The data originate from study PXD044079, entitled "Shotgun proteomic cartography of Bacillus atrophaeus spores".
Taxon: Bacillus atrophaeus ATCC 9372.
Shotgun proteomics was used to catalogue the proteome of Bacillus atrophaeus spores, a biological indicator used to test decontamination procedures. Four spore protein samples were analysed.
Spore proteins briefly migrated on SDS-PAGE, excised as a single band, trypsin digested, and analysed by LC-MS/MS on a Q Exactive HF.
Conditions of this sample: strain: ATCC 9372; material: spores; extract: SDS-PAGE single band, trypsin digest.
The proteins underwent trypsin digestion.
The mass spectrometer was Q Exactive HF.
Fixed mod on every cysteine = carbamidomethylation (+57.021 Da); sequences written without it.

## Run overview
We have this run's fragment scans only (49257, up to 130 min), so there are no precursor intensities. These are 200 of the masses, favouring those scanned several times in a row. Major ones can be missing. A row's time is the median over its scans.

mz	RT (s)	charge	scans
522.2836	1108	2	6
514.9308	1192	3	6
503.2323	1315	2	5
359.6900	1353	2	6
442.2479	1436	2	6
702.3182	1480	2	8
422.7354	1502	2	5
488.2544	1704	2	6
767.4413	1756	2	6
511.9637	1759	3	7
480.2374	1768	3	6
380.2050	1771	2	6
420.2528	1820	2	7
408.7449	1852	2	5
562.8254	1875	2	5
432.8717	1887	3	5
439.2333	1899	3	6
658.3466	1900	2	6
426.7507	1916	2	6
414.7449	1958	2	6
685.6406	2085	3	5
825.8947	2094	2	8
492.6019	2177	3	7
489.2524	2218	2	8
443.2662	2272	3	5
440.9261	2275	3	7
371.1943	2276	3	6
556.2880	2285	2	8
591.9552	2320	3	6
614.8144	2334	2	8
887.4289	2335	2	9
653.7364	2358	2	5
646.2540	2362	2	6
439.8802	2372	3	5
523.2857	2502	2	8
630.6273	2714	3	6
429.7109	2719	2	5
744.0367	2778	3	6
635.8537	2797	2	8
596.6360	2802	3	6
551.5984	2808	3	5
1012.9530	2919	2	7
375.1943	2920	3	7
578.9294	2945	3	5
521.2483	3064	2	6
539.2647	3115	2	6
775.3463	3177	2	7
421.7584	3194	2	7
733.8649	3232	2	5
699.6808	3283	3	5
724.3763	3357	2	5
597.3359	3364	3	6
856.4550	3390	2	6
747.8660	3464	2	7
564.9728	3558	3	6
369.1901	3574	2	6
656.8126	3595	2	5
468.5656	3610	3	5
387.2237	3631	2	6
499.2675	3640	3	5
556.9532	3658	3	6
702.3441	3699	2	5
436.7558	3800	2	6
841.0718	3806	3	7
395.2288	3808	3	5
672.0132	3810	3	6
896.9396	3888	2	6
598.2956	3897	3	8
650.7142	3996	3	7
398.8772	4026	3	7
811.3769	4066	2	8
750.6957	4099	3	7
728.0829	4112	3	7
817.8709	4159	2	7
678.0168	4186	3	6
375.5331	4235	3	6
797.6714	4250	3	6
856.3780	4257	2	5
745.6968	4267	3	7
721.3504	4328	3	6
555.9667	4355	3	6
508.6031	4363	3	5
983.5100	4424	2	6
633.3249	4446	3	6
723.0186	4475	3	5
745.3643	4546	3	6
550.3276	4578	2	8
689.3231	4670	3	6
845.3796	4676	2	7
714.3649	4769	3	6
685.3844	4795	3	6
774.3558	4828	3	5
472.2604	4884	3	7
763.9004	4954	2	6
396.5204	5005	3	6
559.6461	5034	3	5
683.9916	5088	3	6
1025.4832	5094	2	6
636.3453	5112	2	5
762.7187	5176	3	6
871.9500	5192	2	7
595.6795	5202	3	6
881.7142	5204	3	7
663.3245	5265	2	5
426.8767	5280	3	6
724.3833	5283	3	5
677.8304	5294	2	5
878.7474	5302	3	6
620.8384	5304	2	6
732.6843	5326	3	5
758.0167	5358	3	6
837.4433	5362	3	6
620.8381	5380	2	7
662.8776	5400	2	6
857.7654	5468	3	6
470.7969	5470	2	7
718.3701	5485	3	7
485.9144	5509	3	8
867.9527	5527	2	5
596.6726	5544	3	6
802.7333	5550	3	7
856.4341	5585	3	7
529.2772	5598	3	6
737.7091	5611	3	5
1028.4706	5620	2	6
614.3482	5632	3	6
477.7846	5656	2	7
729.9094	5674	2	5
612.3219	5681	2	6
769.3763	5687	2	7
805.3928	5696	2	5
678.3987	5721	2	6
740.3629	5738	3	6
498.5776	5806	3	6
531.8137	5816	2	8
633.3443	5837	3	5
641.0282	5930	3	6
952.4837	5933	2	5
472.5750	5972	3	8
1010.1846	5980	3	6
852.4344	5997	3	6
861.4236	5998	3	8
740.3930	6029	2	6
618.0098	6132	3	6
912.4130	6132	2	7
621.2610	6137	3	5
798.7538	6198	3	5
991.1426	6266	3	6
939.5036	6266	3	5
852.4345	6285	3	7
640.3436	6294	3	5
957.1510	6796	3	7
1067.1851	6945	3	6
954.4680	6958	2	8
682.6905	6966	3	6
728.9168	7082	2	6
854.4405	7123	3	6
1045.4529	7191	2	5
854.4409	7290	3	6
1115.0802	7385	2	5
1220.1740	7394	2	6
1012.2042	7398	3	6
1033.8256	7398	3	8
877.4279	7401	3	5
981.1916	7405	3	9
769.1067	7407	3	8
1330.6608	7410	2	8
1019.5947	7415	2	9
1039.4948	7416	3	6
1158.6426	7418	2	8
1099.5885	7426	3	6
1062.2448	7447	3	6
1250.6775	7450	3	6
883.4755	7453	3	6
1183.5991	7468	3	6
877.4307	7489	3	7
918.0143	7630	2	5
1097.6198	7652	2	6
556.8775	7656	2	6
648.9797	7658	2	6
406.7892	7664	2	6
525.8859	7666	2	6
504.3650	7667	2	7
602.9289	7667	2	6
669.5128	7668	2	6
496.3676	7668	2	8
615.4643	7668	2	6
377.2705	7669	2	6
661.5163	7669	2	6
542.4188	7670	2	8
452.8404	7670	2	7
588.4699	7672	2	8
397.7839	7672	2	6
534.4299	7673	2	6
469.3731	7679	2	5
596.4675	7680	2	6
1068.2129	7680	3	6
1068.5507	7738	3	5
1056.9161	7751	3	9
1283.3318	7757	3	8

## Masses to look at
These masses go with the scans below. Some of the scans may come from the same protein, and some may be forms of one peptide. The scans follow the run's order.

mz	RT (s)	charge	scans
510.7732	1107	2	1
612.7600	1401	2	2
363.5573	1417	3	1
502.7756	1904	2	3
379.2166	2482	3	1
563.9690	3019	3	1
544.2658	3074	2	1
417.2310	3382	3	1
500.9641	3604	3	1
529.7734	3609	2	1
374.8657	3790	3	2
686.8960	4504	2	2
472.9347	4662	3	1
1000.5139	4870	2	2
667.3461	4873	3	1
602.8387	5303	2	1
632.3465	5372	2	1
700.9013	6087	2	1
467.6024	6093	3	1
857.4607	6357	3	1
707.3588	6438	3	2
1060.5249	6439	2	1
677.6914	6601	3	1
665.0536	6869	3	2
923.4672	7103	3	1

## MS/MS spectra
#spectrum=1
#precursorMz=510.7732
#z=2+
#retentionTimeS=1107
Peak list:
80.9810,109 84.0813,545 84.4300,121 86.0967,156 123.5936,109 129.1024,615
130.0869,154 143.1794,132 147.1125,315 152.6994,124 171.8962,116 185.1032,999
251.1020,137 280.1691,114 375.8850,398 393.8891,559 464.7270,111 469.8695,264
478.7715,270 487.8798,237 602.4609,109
Suggested sequence: KIEQDIM(ox)K - possible
Protein: ABC transporter ferrioxamine binding lipoprotein (BATR1942_17840, A0ABM5M2Q3), if the peptide is right
Peak labels:
y1-H2O 129.1024
Imm-K-NH3 84.0813
y1 147.1125
precursor-CH4SO^2 478.7715
Imm-L/I 86.0967
y1-NH3 130.0869

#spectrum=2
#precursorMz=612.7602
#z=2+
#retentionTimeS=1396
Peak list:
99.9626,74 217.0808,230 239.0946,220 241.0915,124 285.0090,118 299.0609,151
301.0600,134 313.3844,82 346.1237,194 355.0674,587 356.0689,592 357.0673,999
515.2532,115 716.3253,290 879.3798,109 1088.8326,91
Suggested sequence: TDEYGGSPENR - probable
Protein: NADPH dehydrogenase (namA, A0ABM5LYM7)
Peak labels:
y7 716.3253
b2 217.0808
b3 346.1237
y4 515.2532
y8 879.3798

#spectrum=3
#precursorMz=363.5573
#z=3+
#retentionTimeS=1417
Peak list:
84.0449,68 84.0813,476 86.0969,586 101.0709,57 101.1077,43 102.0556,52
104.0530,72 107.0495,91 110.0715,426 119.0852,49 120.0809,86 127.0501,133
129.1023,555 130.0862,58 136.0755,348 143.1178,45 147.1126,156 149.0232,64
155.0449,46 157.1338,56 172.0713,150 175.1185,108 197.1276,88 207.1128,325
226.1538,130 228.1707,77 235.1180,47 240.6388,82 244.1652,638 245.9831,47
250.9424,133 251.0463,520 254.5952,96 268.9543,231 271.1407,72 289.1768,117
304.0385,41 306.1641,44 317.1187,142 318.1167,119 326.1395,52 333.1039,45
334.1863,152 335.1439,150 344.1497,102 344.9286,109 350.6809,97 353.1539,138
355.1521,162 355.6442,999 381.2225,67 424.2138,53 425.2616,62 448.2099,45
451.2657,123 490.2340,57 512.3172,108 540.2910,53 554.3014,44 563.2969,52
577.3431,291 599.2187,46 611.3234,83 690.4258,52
Suggested sequence: GNVKIPVHPK - confident
Protein: ABC transporter ferrioxamine binding lipoprotein (BATR1942_17840, A0ABM5M2Q3)
Peak labels:
y2 244.1652
Imm-L/I 86.0969
y1-H2O 129.1023
Imm-K-NH3 84.0813
Imm-H 110.0715
y5 577.3431
y1 147.1126
int PVH 334.1863
b2 172.0713
y2-H2O 226.1538
y5^2 289.1768
b5 512.3172
b3 271.1407
y3 381.2225
y1-NH3 130.0862
y6 690.4258
b2-NH3 155.0449
Imm-K 101.1077

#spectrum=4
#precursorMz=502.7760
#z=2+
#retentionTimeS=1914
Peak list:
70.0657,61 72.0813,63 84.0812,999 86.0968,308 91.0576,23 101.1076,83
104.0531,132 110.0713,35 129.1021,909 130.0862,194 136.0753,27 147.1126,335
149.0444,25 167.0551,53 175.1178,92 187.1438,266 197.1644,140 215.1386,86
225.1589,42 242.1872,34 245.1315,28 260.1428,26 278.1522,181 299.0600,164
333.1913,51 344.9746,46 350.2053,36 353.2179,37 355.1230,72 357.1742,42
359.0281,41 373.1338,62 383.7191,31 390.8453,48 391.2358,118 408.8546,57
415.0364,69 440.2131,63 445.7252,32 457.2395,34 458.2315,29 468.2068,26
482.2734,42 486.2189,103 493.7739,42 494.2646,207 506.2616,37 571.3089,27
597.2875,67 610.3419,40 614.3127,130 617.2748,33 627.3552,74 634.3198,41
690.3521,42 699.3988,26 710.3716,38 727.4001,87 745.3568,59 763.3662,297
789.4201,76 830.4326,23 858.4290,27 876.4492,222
Suggested sequence: KIEQDIMK - confident
Protein: ABC transporter ferrioxamine binding lipoprotein (BATR1942_17840, A0ABM5M2Q3)
Peak labels:
Imm-K-NH3 84.0812
y1-H2O 129.1021
y1 147.1126
Imm-L/I 86.0968
y6 763.3662
y7 876.4492
precursor-NH3^2 494.2646
y1-NH3 130.0862
y2 278.1522
Imm-M 104.0531
b5 614.3127
y3 391.2358
int IEQD 486.2189
b6 727.4001
a1 101.1076
int EQD-H2O 355.1230
b5-NH3 597.2875
int EQD 373.1338
y6-H2O 745.3568
precursor-H2O^2 493.7739
b2-NH3 225.1589
int QDI 357.1742
y5 634.3198
b6-NH3 710.3716
y4 506.2616
b3-H2O 353.2179
b2 242.1872
b7 858.4290
a6 699.3988
y2-H2O 260.1428

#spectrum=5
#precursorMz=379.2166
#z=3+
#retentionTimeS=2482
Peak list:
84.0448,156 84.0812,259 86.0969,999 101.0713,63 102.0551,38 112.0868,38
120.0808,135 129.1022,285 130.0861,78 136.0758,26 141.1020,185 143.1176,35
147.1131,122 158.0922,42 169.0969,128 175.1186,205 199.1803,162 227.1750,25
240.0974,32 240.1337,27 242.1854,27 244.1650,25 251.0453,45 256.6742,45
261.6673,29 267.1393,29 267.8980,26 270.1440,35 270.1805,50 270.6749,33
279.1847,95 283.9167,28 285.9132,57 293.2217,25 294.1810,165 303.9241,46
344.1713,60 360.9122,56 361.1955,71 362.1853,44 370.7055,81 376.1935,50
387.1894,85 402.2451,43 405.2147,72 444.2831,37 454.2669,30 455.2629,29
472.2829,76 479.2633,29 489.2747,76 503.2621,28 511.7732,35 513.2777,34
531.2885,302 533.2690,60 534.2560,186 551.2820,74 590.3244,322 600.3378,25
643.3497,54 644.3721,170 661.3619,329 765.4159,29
Suggested sequence: IKETIQEFK - confident
Protein: NADPH dehydrogenase (namA, A0ABM5LYM7)
Peak labels:
Imm-L/I 86.0969
y1-H2O 129.1022
Imm-K-NH3 84.0812
y4-NH3 534.2560
y2 294.1810
Imm-E-H2O 84.0448
Imm-F 120.0808
y1 147.1131
y1-NH3 130.0861
b4 472.2829
y4 551.2820
y3-H2O 405.2147
Imm-Q 101.0713
y4-H2O 533.2690
Imm-E 102.0551
a4 444.2831
y8^2 511.7732
b4-H2O 454.2669
y4-H2O^2 267.1393
y6 765.4159
y8-NH3^2 503.2621
b2 242.1854

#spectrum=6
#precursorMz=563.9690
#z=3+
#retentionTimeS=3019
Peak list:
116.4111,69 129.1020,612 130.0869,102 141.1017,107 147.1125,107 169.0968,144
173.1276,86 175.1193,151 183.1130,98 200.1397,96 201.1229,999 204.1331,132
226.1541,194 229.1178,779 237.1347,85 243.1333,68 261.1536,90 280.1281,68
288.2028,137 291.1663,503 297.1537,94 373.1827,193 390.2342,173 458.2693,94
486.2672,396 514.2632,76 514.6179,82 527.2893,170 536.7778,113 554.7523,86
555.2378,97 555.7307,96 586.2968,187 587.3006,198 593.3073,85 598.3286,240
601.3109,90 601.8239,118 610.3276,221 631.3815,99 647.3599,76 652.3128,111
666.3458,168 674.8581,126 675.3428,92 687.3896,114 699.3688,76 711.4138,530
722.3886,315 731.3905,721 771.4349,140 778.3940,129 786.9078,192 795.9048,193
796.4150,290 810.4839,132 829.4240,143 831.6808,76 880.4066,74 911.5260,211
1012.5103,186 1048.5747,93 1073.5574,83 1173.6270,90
Suggested sequence: VELENGHTVLAHVSGK - confident
Protein: Translation initiation factor IF-1 (infA, A0ABN3ZG54)
Peak labels:
a2 201.1229
b2 229.1178
y14^2 731.3905
y1-H2O 129.1020
y7 711.4138
y3 291.1663
y14-H2O^2 722.3886
y6 598.3286
y12^2 610.3276
y9 911.5260
y15^2 795.9048
y15-H2O^2 786.9078
y4 390.2342
y5 527.2893
y13-NH3^2 666.3458
y2 204.1331
y8 810.4839
y13^2 674.8581
y12-NH3^2 601.8239
y1 147.1125
y1-NH3 130.0869
y10 1048.5747
int HV 237.1347
b8 880.4066
int EL 243.1333

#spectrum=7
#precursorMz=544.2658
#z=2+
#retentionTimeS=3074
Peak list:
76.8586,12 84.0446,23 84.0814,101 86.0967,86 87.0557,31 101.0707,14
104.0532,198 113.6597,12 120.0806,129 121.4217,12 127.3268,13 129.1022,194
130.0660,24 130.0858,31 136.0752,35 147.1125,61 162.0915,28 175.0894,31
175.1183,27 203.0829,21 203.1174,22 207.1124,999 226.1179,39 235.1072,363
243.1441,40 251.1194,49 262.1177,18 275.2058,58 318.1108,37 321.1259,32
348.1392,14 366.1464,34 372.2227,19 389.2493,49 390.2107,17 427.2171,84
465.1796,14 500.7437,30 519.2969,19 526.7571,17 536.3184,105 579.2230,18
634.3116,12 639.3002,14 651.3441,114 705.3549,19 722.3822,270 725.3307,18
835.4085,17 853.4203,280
Suggested sequence: SFMADFNKK - confident
Protein: ABC transporter ferrioxamine binding lipoprotein (BATR1942_17840, A0ABM5M2Q3)
Peak labels:
a2 207.1124
b2 235.1072
y7 853.4203
y6 722.3822
Imm-M 104.0532
y1-H2O 129.1022
Imm-F 120.0806
y5 651.3441
y4 536.3184
Imm-K-NH3 84.0814
y7^2 427.2171
y1 147.1125
y2 275.2058
y3 389.2493
int NK 243.1441
int MAD 318.1108
b3 366.1464
int MA-CO 175.0894
Imm-N 87.0557
y1-NH3 130.0858
y8^2 500.7437
int MA 203.0829
y3-NH3 372.2227
y6-NH3 705.3549
y4-NH3 519.2969
int FN 262.1177
y7-H2O 835.4085
int FNK 390.2107
int FMAD 465.1796
b3-H2O 348.1392
y5-NH3 634.3116

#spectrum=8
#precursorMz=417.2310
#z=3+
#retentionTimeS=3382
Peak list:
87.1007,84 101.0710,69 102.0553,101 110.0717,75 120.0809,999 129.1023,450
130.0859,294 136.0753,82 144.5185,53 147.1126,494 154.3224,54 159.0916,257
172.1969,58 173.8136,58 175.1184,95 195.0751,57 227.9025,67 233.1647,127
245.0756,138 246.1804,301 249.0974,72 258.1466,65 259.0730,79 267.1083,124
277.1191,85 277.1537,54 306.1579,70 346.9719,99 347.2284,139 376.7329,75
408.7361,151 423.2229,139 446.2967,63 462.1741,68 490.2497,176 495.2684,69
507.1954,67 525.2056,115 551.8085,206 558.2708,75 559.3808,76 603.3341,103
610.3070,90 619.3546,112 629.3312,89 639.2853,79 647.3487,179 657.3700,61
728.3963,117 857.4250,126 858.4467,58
Suggested sequence: FLRETIDEVK - confident
Protein: NADPH dehydrogenase (namA, A0ABM5LYM7)
Peak labels:
Imm-F 120.0809
y1 147.1126
y1-H2O 129.1023
y2 246.1804
y1-NH3 130.0859
y9^2 551.8085
b5 647.3487
y4 490.2497
int DE 245.0756
a2 233.1647
a5 619.3546
y5 603.3341
Imm-E 102.0553
y8^2 495.2684

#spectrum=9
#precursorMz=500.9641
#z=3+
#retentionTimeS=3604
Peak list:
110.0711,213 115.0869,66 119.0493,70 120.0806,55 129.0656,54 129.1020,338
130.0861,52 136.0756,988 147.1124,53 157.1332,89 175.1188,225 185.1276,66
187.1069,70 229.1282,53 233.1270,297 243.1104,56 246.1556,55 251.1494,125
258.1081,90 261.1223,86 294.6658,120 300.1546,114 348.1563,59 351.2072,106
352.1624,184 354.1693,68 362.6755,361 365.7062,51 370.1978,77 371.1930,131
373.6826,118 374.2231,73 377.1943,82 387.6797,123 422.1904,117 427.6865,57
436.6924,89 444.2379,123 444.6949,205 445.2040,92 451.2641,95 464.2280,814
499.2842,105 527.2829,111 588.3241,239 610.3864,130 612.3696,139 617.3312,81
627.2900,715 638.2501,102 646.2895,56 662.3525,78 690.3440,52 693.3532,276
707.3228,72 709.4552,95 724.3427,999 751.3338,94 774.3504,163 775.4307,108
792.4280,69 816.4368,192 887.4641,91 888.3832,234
Suggested sequence: KIAPTVVVPYNTAK - probable
Protein: ABC transporter ferrioxamine binding lipoprotein (BATR1942_17840, A0ABM5M2Q3)
Peak labels:
Imm-Y 136.0756
y1-H2O 129.1020
y6 693.3532
b6 610.3864
b7 709.4552
y7 792.4280
y1 147.1124
y1-NH3 130.0861
Likely also present: IKQELYPYSMAR (3+, m/z 500.26): y1 175.1188, y2 246.1556, y3 377.1943, y4 464.2280, b4 499.2842, b5 612.3696, y5 627.2900, y6 724.3427, b6 775.4307

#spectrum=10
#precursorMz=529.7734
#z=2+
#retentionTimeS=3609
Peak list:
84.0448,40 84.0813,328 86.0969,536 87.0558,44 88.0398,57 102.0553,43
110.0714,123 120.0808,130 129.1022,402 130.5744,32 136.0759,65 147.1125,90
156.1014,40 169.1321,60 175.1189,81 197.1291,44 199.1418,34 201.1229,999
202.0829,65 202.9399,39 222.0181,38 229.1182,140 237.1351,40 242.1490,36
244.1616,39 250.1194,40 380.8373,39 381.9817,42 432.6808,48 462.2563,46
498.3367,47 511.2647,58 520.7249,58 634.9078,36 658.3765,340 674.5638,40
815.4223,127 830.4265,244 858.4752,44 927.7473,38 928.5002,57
Suggested sequence: DIGDPVSVEK - probable
Protein: ABC transporter ferrioxamine binding lipoprotein (BATR1942_17840, A0ABM5M2Q3)
Peak labels:
a2 201.1229
Imm-L/I 86.0969
y1-H2O 129.1022
y6 658.3765
Imm-K-NH3 84.0813
y8 830.4265
b2 229.1182
y1 147.1125
int PV-CO 169.1321
a1 88.0398
y4 462.2563
int PV 197.1291
Imm-E 102.0553
Imm-E-H2O 84.0448

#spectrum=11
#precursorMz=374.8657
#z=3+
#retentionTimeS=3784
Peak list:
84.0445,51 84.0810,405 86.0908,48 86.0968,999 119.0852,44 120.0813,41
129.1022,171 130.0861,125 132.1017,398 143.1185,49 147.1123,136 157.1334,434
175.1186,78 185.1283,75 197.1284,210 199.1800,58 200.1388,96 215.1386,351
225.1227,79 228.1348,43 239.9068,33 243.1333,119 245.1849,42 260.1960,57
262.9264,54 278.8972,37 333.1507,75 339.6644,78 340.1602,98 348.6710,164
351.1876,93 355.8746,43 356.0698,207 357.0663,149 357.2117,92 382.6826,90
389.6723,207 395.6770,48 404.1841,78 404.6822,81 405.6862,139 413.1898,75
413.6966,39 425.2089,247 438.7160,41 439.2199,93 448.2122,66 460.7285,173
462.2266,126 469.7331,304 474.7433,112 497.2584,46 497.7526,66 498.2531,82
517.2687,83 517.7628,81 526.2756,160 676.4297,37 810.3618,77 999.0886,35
Suggested sequence: unidentified

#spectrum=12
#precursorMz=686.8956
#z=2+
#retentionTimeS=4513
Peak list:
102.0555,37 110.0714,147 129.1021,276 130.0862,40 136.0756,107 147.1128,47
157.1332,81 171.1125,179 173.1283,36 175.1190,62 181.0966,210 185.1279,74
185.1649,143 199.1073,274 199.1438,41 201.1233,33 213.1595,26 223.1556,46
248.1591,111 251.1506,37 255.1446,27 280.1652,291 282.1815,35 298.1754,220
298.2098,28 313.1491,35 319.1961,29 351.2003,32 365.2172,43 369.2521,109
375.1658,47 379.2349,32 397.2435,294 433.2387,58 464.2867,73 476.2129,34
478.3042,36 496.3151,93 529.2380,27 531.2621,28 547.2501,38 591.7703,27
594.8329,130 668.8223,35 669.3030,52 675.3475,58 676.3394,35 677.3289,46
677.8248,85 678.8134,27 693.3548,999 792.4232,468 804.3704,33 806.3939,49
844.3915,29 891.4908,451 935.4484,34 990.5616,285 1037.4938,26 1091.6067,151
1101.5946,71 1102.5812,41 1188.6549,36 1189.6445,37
Compared with scan 9, this peptide measures about 128.09 Da lighter. Recurring here: that scan's y1, y6 and y7.
Suggested sequence: IAPTVVVPYNTAK - confident
Protein: ABC transporter ferrioxamine binding lipoprotein (BATR1942_17840, A0ABM5M2Q3)
Peak labels:
y6 693.3548
y7 792.4232
y8 891.4908
int PTVV 397.2435
int PTV-H2O 280.1652
y9 990.5616
y1-H2O 129.1021
int PT 199.1073
int PTV 298.1754
int PT-H2O 181.0966
int PT-CO 171.1125
y10 1091.6067
y11^2 594.8329
Imm-Y 136.0756
int PTVVV 496.3151
a2 157.1332
b2 185.1279
b5-H2O 464.2867
y6-H2O 675.3475
y4 433.2387
y1 147.1128
int PYN 375.1658
b4-H2O 365.2172
int VV 199.1438
y1-NH3 130.0862
int PYNTA 547.2501
y11 1188.6549
b3 282.1815
int PYNT 476.2129
y2-NH3 201.1233
y3 319.1961
int VVV 298.2098

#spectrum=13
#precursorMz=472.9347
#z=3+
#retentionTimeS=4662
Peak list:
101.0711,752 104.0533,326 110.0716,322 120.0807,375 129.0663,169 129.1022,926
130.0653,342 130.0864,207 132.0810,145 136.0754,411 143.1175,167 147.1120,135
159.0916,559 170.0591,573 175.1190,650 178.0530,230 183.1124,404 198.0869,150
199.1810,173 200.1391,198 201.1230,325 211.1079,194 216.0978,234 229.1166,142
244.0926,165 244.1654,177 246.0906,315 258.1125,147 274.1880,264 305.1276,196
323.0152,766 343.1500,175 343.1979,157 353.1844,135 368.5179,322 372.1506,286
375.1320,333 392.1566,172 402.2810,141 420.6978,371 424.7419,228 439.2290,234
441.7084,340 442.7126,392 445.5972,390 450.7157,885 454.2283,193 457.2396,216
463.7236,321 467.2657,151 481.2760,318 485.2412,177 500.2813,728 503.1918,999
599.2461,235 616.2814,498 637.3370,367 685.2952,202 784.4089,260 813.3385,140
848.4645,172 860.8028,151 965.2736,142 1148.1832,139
Suggested sequence: QVDLIADM(ox)LVKR - probable
Protein: ABC transporter ferrioxamine binding lipoprotein (BATR1942_17840, A0ABM5M2Q3)
Peak labels:
a1 101.0711
y1 175.1190
Imm-M 104.0533
y8^2 481.2760
y7^2 424.7419
a2 200.1391
b2-NH3 211.1079
y7 848.4645
y3 402.2810

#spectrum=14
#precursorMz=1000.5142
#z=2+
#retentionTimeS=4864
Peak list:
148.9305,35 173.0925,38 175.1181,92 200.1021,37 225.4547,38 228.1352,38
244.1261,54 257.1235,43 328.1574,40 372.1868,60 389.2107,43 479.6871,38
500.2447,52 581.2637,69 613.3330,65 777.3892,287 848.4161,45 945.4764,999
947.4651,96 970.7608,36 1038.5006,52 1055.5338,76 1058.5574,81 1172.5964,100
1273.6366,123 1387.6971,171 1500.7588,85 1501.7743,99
Suggested sequence: TAAQQLNTNIPAPVQYDR - confident
Protein: NADPH dehydrogenase (namA, A0ABM5LYM7)
Peak labels:
y8 945.4764
y6 777.3892
y12 1387.6971
y11 1273.6366
y10 1172.5964
y13 isotope 1501.7743
y1 175.1181
y13 1500.7588
y9 1058.5574
b10 1055.5338
y4 581.2637
b6 613.3330
b4 372.1868
b3 244.1261
b5 500.2447
y7 848.4161
int QQ 257.1235
int AQQ 328.1574
int LN 228.1352
b2 173.0925
int AQ 200.1021

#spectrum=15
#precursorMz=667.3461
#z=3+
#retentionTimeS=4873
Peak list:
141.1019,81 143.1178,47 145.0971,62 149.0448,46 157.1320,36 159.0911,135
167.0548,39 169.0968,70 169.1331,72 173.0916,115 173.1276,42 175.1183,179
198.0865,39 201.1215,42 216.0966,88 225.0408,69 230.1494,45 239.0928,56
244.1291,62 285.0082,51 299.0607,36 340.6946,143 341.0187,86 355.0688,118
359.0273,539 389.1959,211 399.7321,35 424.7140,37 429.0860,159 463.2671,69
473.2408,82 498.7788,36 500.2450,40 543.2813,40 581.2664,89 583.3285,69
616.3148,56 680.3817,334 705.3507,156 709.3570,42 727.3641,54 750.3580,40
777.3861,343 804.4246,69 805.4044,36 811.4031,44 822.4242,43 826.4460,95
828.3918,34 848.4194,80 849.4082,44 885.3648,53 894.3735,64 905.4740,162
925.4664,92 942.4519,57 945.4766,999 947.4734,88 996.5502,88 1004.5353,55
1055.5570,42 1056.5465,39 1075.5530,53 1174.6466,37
The same neutral mass as scan 14, in a different charge state and at about the same time. Recurring here: that scan's b2, b3, b5, y1, y4, y6, y7 and y8.
Suggested sequence: TAAQQLNTNIPAPVQYDR - confident
Protein: NADPH dehydrogenase (namA, A0ABM5LYM7)
Peak labels:
y8 945.4766
y6 777.3861
y6^2 389.1959
y1 175.1183
b2 173.0916
y4 581.2664
int NT 216.0966
y8^2 473.2408
int PA-CO 141.1019
y7 848.4194
int PA 169.0968
a2 145.0971
b3 244.1291
b9 942.4519
b7 727.3641
b7-H2O 709.3570
b5 500.2450
int NT-H2O 198.0865
y7^2 424.7140

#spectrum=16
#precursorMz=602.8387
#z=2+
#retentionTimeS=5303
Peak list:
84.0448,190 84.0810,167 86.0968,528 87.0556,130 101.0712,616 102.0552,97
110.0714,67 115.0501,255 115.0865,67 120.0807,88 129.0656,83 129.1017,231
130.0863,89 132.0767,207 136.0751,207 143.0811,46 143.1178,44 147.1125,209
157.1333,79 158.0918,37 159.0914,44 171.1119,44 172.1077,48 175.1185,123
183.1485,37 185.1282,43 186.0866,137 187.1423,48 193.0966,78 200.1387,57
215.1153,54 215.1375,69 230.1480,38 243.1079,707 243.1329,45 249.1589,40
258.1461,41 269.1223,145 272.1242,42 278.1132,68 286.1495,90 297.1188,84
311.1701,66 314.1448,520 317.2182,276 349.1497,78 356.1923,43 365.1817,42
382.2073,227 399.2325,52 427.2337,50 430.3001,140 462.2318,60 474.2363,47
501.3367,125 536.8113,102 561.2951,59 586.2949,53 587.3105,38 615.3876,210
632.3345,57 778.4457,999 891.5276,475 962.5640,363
Suggested sequence: GGQAIYNALGLK - confident
Protein: ABC transporter ferrioxamine binding lipoprotein (BATR1942_17840, A0ABM5M2Q3)
Peak labels:
y7 778.4457
b3 243.1079
Imm-Q 101.0712
Imm-L/I 86.0968
b4 314.1448
y8 891.5276
y9 962.5640
y3 317.2182
b2 115.0501
y1-H2O 129.1017
y6 615.3876
y1 147.1125
Imm-Y 136.0751
Imm-Q-NH3 84.0448
Imm-K-NH3 84.0810
y4 430.3001
int GQ 186.0866
a2 87.0556
y5 501.3367
a4 286.1495
y1-NH3 130.0863
b4-NH3 297.1188
int AI-CO 157.1333
int YNA 349.1497
int YN 278.1132
int AIYN 462.2318
a3 215.1153
a5 399.2325
b5 427.2337
int LG 171.1119
int LG-CO 143.1178
int NALG 356.1923
int AI 185.1282
int GQ-CO 158.0918

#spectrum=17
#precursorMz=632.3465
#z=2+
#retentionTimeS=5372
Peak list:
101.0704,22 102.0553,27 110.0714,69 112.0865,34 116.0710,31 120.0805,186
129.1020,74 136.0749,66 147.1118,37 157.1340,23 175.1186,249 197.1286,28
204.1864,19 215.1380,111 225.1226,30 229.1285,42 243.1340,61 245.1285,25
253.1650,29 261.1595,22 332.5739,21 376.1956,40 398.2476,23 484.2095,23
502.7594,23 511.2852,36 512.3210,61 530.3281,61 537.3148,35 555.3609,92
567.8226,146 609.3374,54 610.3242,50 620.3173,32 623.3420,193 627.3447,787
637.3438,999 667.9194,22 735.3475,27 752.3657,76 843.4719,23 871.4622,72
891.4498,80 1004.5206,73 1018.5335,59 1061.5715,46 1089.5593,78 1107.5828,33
Suggested sequence: ELLRDPFFAR - confident
Protein: NADPH dehydrogenase (namA, A0ABM5LYM7)
Peak labels:
y5 637.3438
b5 627.3447
y1 175.1186
precursor-H2O^2 623.3420
Imm-F 120.0805
y9^2 567.8226
a2 215.1380
y7-NH3 891.4498
b9 1089.5593
y6 752.3657
y8-NH3 1004.5206
b7 871.4622
b4 512.3210
b2 243.1340
b8 1018.5335
b5-H2O 609.3374
b5-NH3 610.3242
a9 1061.5715
y2-NH3 229.1285
y3-NH3 376.1956
y8^2 511.2852
Imm-R-NH3 112.0865
y5-NH3 620.3173
b2-H2O 225.1226
a1 102.0553
y6-NH3 735.3475
int PF 245.1285
a7 843.4719

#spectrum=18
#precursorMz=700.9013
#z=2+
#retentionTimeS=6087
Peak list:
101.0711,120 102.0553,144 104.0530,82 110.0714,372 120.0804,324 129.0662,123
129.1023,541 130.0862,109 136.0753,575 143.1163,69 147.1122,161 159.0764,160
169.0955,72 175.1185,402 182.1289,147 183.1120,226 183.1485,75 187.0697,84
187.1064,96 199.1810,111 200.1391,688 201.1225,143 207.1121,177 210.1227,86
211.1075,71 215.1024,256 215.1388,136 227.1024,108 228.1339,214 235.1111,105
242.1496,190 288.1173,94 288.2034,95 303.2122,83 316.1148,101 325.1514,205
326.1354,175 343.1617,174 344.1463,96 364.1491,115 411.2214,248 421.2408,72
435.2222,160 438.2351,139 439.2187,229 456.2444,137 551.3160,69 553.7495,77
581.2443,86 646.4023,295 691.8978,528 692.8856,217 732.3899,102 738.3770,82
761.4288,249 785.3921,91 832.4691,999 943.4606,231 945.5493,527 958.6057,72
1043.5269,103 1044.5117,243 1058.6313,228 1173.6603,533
Suggested sequence: QVDLIADMLVKR - confident
Protein: ABC transporter ferrioxamine binding lipoprotein (BATR1942_17840, A0ABM5M2Q3)
Peak labels:
y7 832.4691
a2 200.1391
y10 1173.6603
precursor-H2O^2 691.8978
y8 945.5493
y1 175.1185
y5 646.4023
int VD 215.1024
y6 761.4288
b4-NH3 439.2187
y9 1058.6313
b2 228.1339
b3-H2O 325.1514
b3-NH3 326.1354
b3 343.1617
int AD-CO 159.0764
b4-H2O 438.2351
b4 456.2444
a1 101.0711
int VD-CO 187.1064
b2-H2O 210.1227
int AD 187.0697
y2 303.2122
Imm-M 104.0530
b2-NH3 211.1075
b5-H2O 551.3160

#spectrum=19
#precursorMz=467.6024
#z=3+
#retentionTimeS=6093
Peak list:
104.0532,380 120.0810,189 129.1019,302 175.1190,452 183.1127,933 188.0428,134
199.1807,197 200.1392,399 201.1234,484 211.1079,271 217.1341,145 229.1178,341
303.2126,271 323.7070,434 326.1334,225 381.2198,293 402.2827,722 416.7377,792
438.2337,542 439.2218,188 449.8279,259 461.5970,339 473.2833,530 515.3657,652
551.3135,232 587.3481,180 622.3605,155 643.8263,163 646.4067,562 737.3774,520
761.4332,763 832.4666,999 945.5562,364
Same neutral mass as scan 18, in a different charge state and at about the same time. The peaks in common include that scan's y1, y2, y5, y6, y7 and y8.
Suggested sequence: QVDLIADMLVKR - confident
Protein: ABC transporter ferrioxamine binding lipoprotein (BATR1942_17840, A0ABM5M2Q3)
Peak labels:
y7 832.4666
y7^2 416.7377
y6 761.4332
y3 402.2827
y4 515.3657
y5 646.4067
b4-H2O 438.2337
y8^2 473.2833
b7-H2O 737.3774
int DL-CO 201.1234
y1 175.1190
y5^2 323.7070
a2 200.1392
Imm-M 104.0532
y8 945.5562
int DL 229.1178
precursor-H2O^3 461.5970
y6^2 381.2198
y2 303.2126
b2-NH3 211.1079
b5-H2O 551.3135
b3-NH3 326.1334
b4-NH3 439.2218
b6-H2O 622.3605

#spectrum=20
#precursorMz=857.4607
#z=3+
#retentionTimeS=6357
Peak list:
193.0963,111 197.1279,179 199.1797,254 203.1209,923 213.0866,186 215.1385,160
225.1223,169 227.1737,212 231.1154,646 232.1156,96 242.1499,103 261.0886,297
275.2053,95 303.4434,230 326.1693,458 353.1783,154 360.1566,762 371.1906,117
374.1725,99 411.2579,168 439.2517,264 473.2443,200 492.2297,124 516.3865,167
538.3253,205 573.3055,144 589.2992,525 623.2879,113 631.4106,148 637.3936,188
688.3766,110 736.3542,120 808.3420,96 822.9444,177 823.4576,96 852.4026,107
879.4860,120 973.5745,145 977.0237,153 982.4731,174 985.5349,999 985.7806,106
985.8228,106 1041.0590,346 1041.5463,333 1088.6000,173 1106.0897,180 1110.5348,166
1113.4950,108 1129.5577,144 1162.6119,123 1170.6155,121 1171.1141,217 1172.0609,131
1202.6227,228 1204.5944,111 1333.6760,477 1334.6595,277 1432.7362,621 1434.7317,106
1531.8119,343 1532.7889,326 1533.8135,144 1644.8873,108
Suggested sequence: VMELQPDLIVVMNDENVDKLKK - confident
Protein: ABC transporter ferrioxamine binding lipoprotein (BATR1942_17840, A0ABM5M2Q3)
Peak labels:
y17^2 985.5349
a2 203.1209
b3 360.1566
b2 231.1154
y12 1432.7362
y11 1333.6760
int PDL 326.1693
y18-NH3^2 1041.0590
y13 1531.8119
int ME 261.0886
int PDLI 439.2517
int LI-CO 199.1797
y10 1202.6227
y20^2 isotope 1171.1141
int LI 227.1737
b4 473.2443
int PD 213.0866
y19^2 1106.0897
y14^2 822.9444
y9 1088.6000
y4 516.3865
int ELQ-H2O 353.1783
y17-NH3^2 977.0237
y5 631.4106
y8 973.5745
y20^2 1170.6155
y15^2 879.4860
int ELQ 371.1906
y14 1644.8873
int LQ 242.1499
int MEL 374.1725
y2 275.2053

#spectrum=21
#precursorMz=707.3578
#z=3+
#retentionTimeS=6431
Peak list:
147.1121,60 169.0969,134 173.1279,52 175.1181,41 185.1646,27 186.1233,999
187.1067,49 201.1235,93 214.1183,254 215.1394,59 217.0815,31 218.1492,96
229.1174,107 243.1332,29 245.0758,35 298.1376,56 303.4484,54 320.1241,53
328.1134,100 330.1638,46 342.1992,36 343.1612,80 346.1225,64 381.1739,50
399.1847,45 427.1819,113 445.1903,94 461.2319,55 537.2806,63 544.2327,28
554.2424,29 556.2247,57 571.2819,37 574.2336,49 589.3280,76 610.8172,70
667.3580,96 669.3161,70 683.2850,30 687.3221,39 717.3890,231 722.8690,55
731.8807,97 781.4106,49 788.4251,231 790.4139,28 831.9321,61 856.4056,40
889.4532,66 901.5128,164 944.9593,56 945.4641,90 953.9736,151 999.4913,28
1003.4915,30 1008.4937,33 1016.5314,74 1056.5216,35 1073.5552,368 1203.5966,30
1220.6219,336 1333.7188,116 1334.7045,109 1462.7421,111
Suggested sequence: NVEDTVELFGDIAGAKNEAK - confident
Protein: ABC transporter ferrioxamine binding lipoprotein (BATR1942_17840, A0ABM5M2Q3)
Peak labels:
a2 186.1233
y11 1073.5552
y12 1220.6219
b2 214.1183
y8 788.4251
y7 717.3890
y9 901.5128
y18^2 953.9736
y13 1333.7188
y14 1462.7421
int VE 229.1174
int EDT-H2O 328.1134
y14^2 731.8807
y2 218.1492
y13^2 667.3580
int VEDT 445.1903
y2-NH3 201.1235
y18-NH3^2 945.4641
b3 343.1612
y5 589.3280
y10 1016.5314
y12^2 610.8172
y17^2 889.4532
int EDT 346.1225
y11^2 537.2806
y16^2 831.9321
y1 147.1121
int EL-CO 215.1394
y18-H2O^2 944.9593
y4 461.2319
y14-H2O^2 722.8690
int FGD 320.1241
y15^2 781.4106
y3-NH3 330.1638
int VEL 342.1992
int ED 245.0758
y11-NH3 1056.5216
int DT 217.0815
y19^2 1003.4915
y12-NH3 1203.5966
int EL 243.1332
y10-NH3 999.4913

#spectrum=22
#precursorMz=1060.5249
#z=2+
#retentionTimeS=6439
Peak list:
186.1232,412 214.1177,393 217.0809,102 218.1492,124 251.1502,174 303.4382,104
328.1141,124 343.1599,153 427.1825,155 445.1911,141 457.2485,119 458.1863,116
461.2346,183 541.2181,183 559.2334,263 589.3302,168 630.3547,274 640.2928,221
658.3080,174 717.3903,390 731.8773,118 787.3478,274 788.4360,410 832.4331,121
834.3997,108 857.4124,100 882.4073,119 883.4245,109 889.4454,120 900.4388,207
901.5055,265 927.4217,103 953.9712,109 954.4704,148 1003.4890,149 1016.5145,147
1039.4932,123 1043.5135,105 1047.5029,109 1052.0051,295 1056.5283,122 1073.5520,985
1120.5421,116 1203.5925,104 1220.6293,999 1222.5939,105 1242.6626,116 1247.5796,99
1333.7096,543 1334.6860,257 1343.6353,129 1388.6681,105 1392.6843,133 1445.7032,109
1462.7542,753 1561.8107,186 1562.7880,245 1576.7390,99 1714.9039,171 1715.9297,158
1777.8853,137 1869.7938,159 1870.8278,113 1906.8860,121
Same neutral mass as scan 21, in a different charge state and at about the same time. Shared peaks include scan 21's y11, y12, y13, y14, y14^2, y17^2, y18^2 and y19^2.
Suggested sequence: NVEDTVELFGDIAGAKNEAK - confident
Protein: ABC transporter ferrioxamine binding lipoprotein (BATR1942_17840, A0ABM5M2Q3)
Peak labels:
y12 1220.6293
y11 1073.5520
y14 1462.7542
y13 1333.7096
a2 186.1232
y8 788.4360
b2 214.1177
y7 717.3903
precursor-NH3^2 1052.0051
b7 787.3478
y9 901.5055
b5 559.2334
b6-H2O 640.2928
b8 900.4388
y15 1561.8107
b5-H2O 541.2181
y4 461.2346
b6 658.3080
y5 589.3302
b3 343.1599
y19^2 1003.4890
y18^2 isotope 954.4704
int VEDT 445.1911
y17 1777.8853
y2 218.1492
y11-NH3 1056.5283
y17^2 889.4454
b8-H2O 882.4073
y14^2 731.8773
b4 458.1863
y18^2 953.9712
y14-NH3 1445.7032
b9 1047.5029
y12-NH3 1203.5925
int DT 217.0809

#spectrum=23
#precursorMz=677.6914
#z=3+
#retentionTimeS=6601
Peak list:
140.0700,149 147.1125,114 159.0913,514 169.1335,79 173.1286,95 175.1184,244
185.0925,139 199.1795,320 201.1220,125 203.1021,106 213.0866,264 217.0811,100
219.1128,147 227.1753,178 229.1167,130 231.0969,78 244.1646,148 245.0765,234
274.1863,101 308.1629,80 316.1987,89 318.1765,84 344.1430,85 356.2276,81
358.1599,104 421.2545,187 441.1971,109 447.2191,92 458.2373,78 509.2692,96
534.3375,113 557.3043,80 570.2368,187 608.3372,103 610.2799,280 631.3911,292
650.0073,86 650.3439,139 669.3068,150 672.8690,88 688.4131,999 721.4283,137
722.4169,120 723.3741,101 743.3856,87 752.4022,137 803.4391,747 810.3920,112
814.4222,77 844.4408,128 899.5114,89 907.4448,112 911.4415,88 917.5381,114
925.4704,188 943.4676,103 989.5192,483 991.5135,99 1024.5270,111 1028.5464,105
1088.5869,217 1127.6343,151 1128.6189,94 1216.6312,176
Suggested sequence: ETIDEVKQVWDGPLFVR - confident
Protein: NADPH dehydrogenase (namA, A0ABM5LYM7)
Peak labels:
y6 688.4131
y7 803.4391
Imm-W 159.0913
y8 989.5192
y5 631.3911
b2-H2O 213.0866
y1 175.1184
int DE 245.0765
y9 1088.5869
b5-H2O 570.2368
y3 421.2545
b6-H2O 669.3068
int ID 229.1167
y14^2 844.4408
int ID-CO 201.1220
y4 534.3375
b9-H2O 1024.5270
b4-H2O 441.1971
a2 203.1021
int IDE 358.1599
b8 943.4676
y2 274.1863
int DE-CO 217.0811
y5^2 316.1987
y11^2 672.8690
int DEV 344.1430
int VKQ 356.2276
b2 231.0969

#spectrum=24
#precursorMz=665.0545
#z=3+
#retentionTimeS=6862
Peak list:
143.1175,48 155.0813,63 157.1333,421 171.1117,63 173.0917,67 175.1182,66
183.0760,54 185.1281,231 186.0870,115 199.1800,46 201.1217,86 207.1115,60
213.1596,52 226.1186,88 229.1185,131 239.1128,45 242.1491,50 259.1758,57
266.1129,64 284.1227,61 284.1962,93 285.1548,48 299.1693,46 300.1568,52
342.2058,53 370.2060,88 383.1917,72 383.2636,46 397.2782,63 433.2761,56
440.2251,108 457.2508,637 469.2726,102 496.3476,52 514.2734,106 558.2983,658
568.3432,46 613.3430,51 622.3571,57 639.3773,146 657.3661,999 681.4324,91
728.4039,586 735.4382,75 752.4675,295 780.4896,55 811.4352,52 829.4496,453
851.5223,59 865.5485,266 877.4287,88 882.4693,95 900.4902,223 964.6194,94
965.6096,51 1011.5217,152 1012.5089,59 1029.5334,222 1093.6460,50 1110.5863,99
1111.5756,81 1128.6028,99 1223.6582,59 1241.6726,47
Suggested sequence: AIGQVGLIIVEATAVTPQGR - confident
Protein: NADPH dehydrogenase (namA, A0ABM5LYM7)
Peak labels:
y6 657.3661
y5 558.2983
y4 457.2508
y7 728.4039
y8 829.4496
a2 157.1333
b8 752.4675
b9 865.5485
b2 185.1281
y9 900.4902
y10 1029.5334
y10-H2O 1011.5217
b7 639.3773
int VE 229.1185
int GQ 186.0870
y4-NH3 440.2251
b5 469.2726
y11 1128.6028
y11-H2O 1110.5863
y9-H2O 882.4693
b10 964.6194
int GLI 284.1962
b4 370.2060
int PQ 226.1186
int VT 201.1217
y11-NH3 1111.5756
b8-NH3 735.4382
int AT 173.0917
y1 175.1182
int GLII 397.2782
int AT-H2O 155.0813
int IG 171.1117
y10-NH3 1012.5089
y12-H2O 1223.6582
b7-NH3 622.3571
int IV 213.1596
int VEA 300.1568
y8-H2O 811.4352
b11 1093.6460
b3 242.1491
int GQV 285.1548
int IG-CO 143.1175
y12 1241.6726
int VGLI 383.2636
int IGQ 299.1693

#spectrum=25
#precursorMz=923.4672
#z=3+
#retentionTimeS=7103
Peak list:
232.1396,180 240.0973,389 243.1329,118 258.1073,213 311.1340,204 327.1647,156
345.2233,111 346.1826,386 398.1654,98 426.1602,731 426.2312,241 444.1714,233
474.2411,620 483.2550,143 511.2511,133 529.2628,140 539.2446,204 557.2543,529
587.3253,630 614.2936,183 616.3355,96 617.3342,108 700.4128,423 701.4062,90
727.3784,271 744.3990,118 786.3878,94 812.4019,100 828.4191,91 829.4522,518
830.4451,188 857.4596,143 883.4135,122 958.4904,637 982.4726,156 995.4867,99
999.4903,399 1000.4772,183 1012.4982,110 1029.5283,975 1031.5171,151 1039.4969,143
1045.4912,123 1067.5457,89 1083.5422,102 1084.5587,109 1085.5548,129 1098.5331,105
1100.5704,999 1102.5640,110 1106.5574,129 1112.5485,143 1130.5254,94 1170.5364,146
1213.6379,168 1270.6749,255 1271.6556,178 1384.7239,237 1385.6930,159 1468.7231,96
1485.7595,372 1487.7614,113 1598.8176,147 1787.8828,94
Suggested sequence: EQADIPTGAVGMITNGLAAEEILQNGR - confident
Protein: NADPH dehydrogenase (namA, A0ABM5LYM7)
Peak labels:
y10 1100.5704
y9 1029.5283
b4-H2O 426.1602
y8 958.4904
y5 587.3253
y4 474.2411
b5 557.2543
y7 829.4522
y6 700.4128
b2-H2O 240.0973
y3 346.1826
y14 1485.7595
y12 1270.6749
int PTGAV 426.2312
y13 1384.7239
b4 444.1714
b2 258.1073
b3-H2O 311.1340
b5-H2O 539.2446
y2 232.1396
y11 1213.6379
int PTGA 327.1647
b10 982.4726
b12 1170.5364
b11 1039.4969
int PTGAVG 483.2550
a5 529.2628
y22^2 1106.5574
b9 883.4135
int EI 243.1329
y9-NH3 1012.4982
y10-NH3 1083.5422
y14-NH3 1468.7231

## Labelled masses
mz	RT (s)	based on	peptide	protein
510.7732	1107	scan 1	KIEQDIM(ox)K (uncertain)	ABC transporter ferrioxamine binding lipoprotein (A0ABM5M2Q3), if the peptide is right
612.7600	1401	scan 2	TDEYGGSPENR	namA
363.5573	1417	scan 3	GNVKIPVHPK	ABC transporter ferrioxamine binding lipoprotein (A0ABM5M2Q3)
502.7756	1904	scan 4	KIEQDIMK	ABC transporter ferrioxamine binding lipoprotein (A0ABM5M2Q3)
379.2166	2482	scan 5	IKETIQEFK	namA
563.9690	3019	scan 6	VELENGHTVLAHVSGK	infA
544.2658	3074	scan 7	SFMADFNKK	ABC transporter ferrioxamine binding lipoprotein (A0ABM5M2Q3)
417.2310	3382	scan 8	FLRETIDEVK	namA
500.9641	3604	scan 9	KIAPTVVVPYNTAK	ABC transporter ferrioxamine binding lipoprotein (A0ABM5M2Q3)
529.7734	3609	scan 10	DIGDPVSVEK	ABC transporter ferrioxamine binding lipoprotein (A0ABM5M2Q3)
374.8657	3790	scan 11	unassigned	-
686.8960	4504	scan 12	IAPTVVVPYNTAK	ABC transporter ferrioxamine binding lipoprotein (A0ABM5M2Q3)
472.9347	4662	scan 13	QVDLIADM(ox)LVKR	ABC transporter ferrioxamine binding lipoprotein (A0ABM5M2Q3)
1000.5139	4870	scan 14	TAAQQLNTNIPAPVQYDR	namA
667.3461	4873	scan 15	TAAQQLNTNIPAPVQYDR	namA
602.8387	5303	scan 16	GGQAIYNALGLK	ABC transporter ferrioxamine binding lipoprotein (A0ABM5M2Q3)
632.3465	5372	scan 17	ELLRDPFFAR	namA
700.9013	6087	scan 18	QVDLIADMLVKR	ABC transporter ferrioxamine binding lipoprotein (A0ABM5M2Q3)
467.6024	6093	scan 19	QVDLIADMLVKR	ABC transporter ferrioxamine binding lipoprotein (A0ABM5M2Q3)
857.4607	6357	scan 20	VMELQPDLIVVMNDENVDKLKK	ABC transporter ferrioxamine binding lipoprotein (A0ABM5M2Q3)
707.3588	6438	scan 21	NVEDTVELFGDIAGAKNEAK	ABC transporter ferrioxamine binding lipoprotein (A0ABM5M2Q3)
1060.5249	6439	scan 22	NVEDTVELFGDIAGAKNEAK	ABC transporter ferrioxamine binding lipoprotein (A0ABM5M2Q3)
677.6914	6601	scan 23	ETIDEVKQVWDGPLFVR	namA
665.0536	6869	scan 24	AIGQVGLIIVEATAVTPQGR	namA
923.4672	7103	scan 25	EQADIPTGAVGMITNGLAAEEILQNGR	namA

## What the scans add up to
- Scans 2, 5, 8, 14, 15, 17, 23, 24 and 25: 8 peptides of NADPH dehydrogenase (namA, A0ABM5LYM7). These scans cover residues 49-68, 139-147, 183-193, 196-215, 274-300 and 309-336 of its 338 residues.
- Scans 3, 4, 7, 9, 10, 12, 13, 16, 18, 19, 20, 21 and 22: 10 peptides of ABC transporter ferrioxamine binding lipoprotein (BATR1942_17840, A0ABM5M2Q3). These scans cover residues 50-59, 99-172, 211-222, 226-233 and 306-317 of its 323 residues. Scan 1 may belong here too.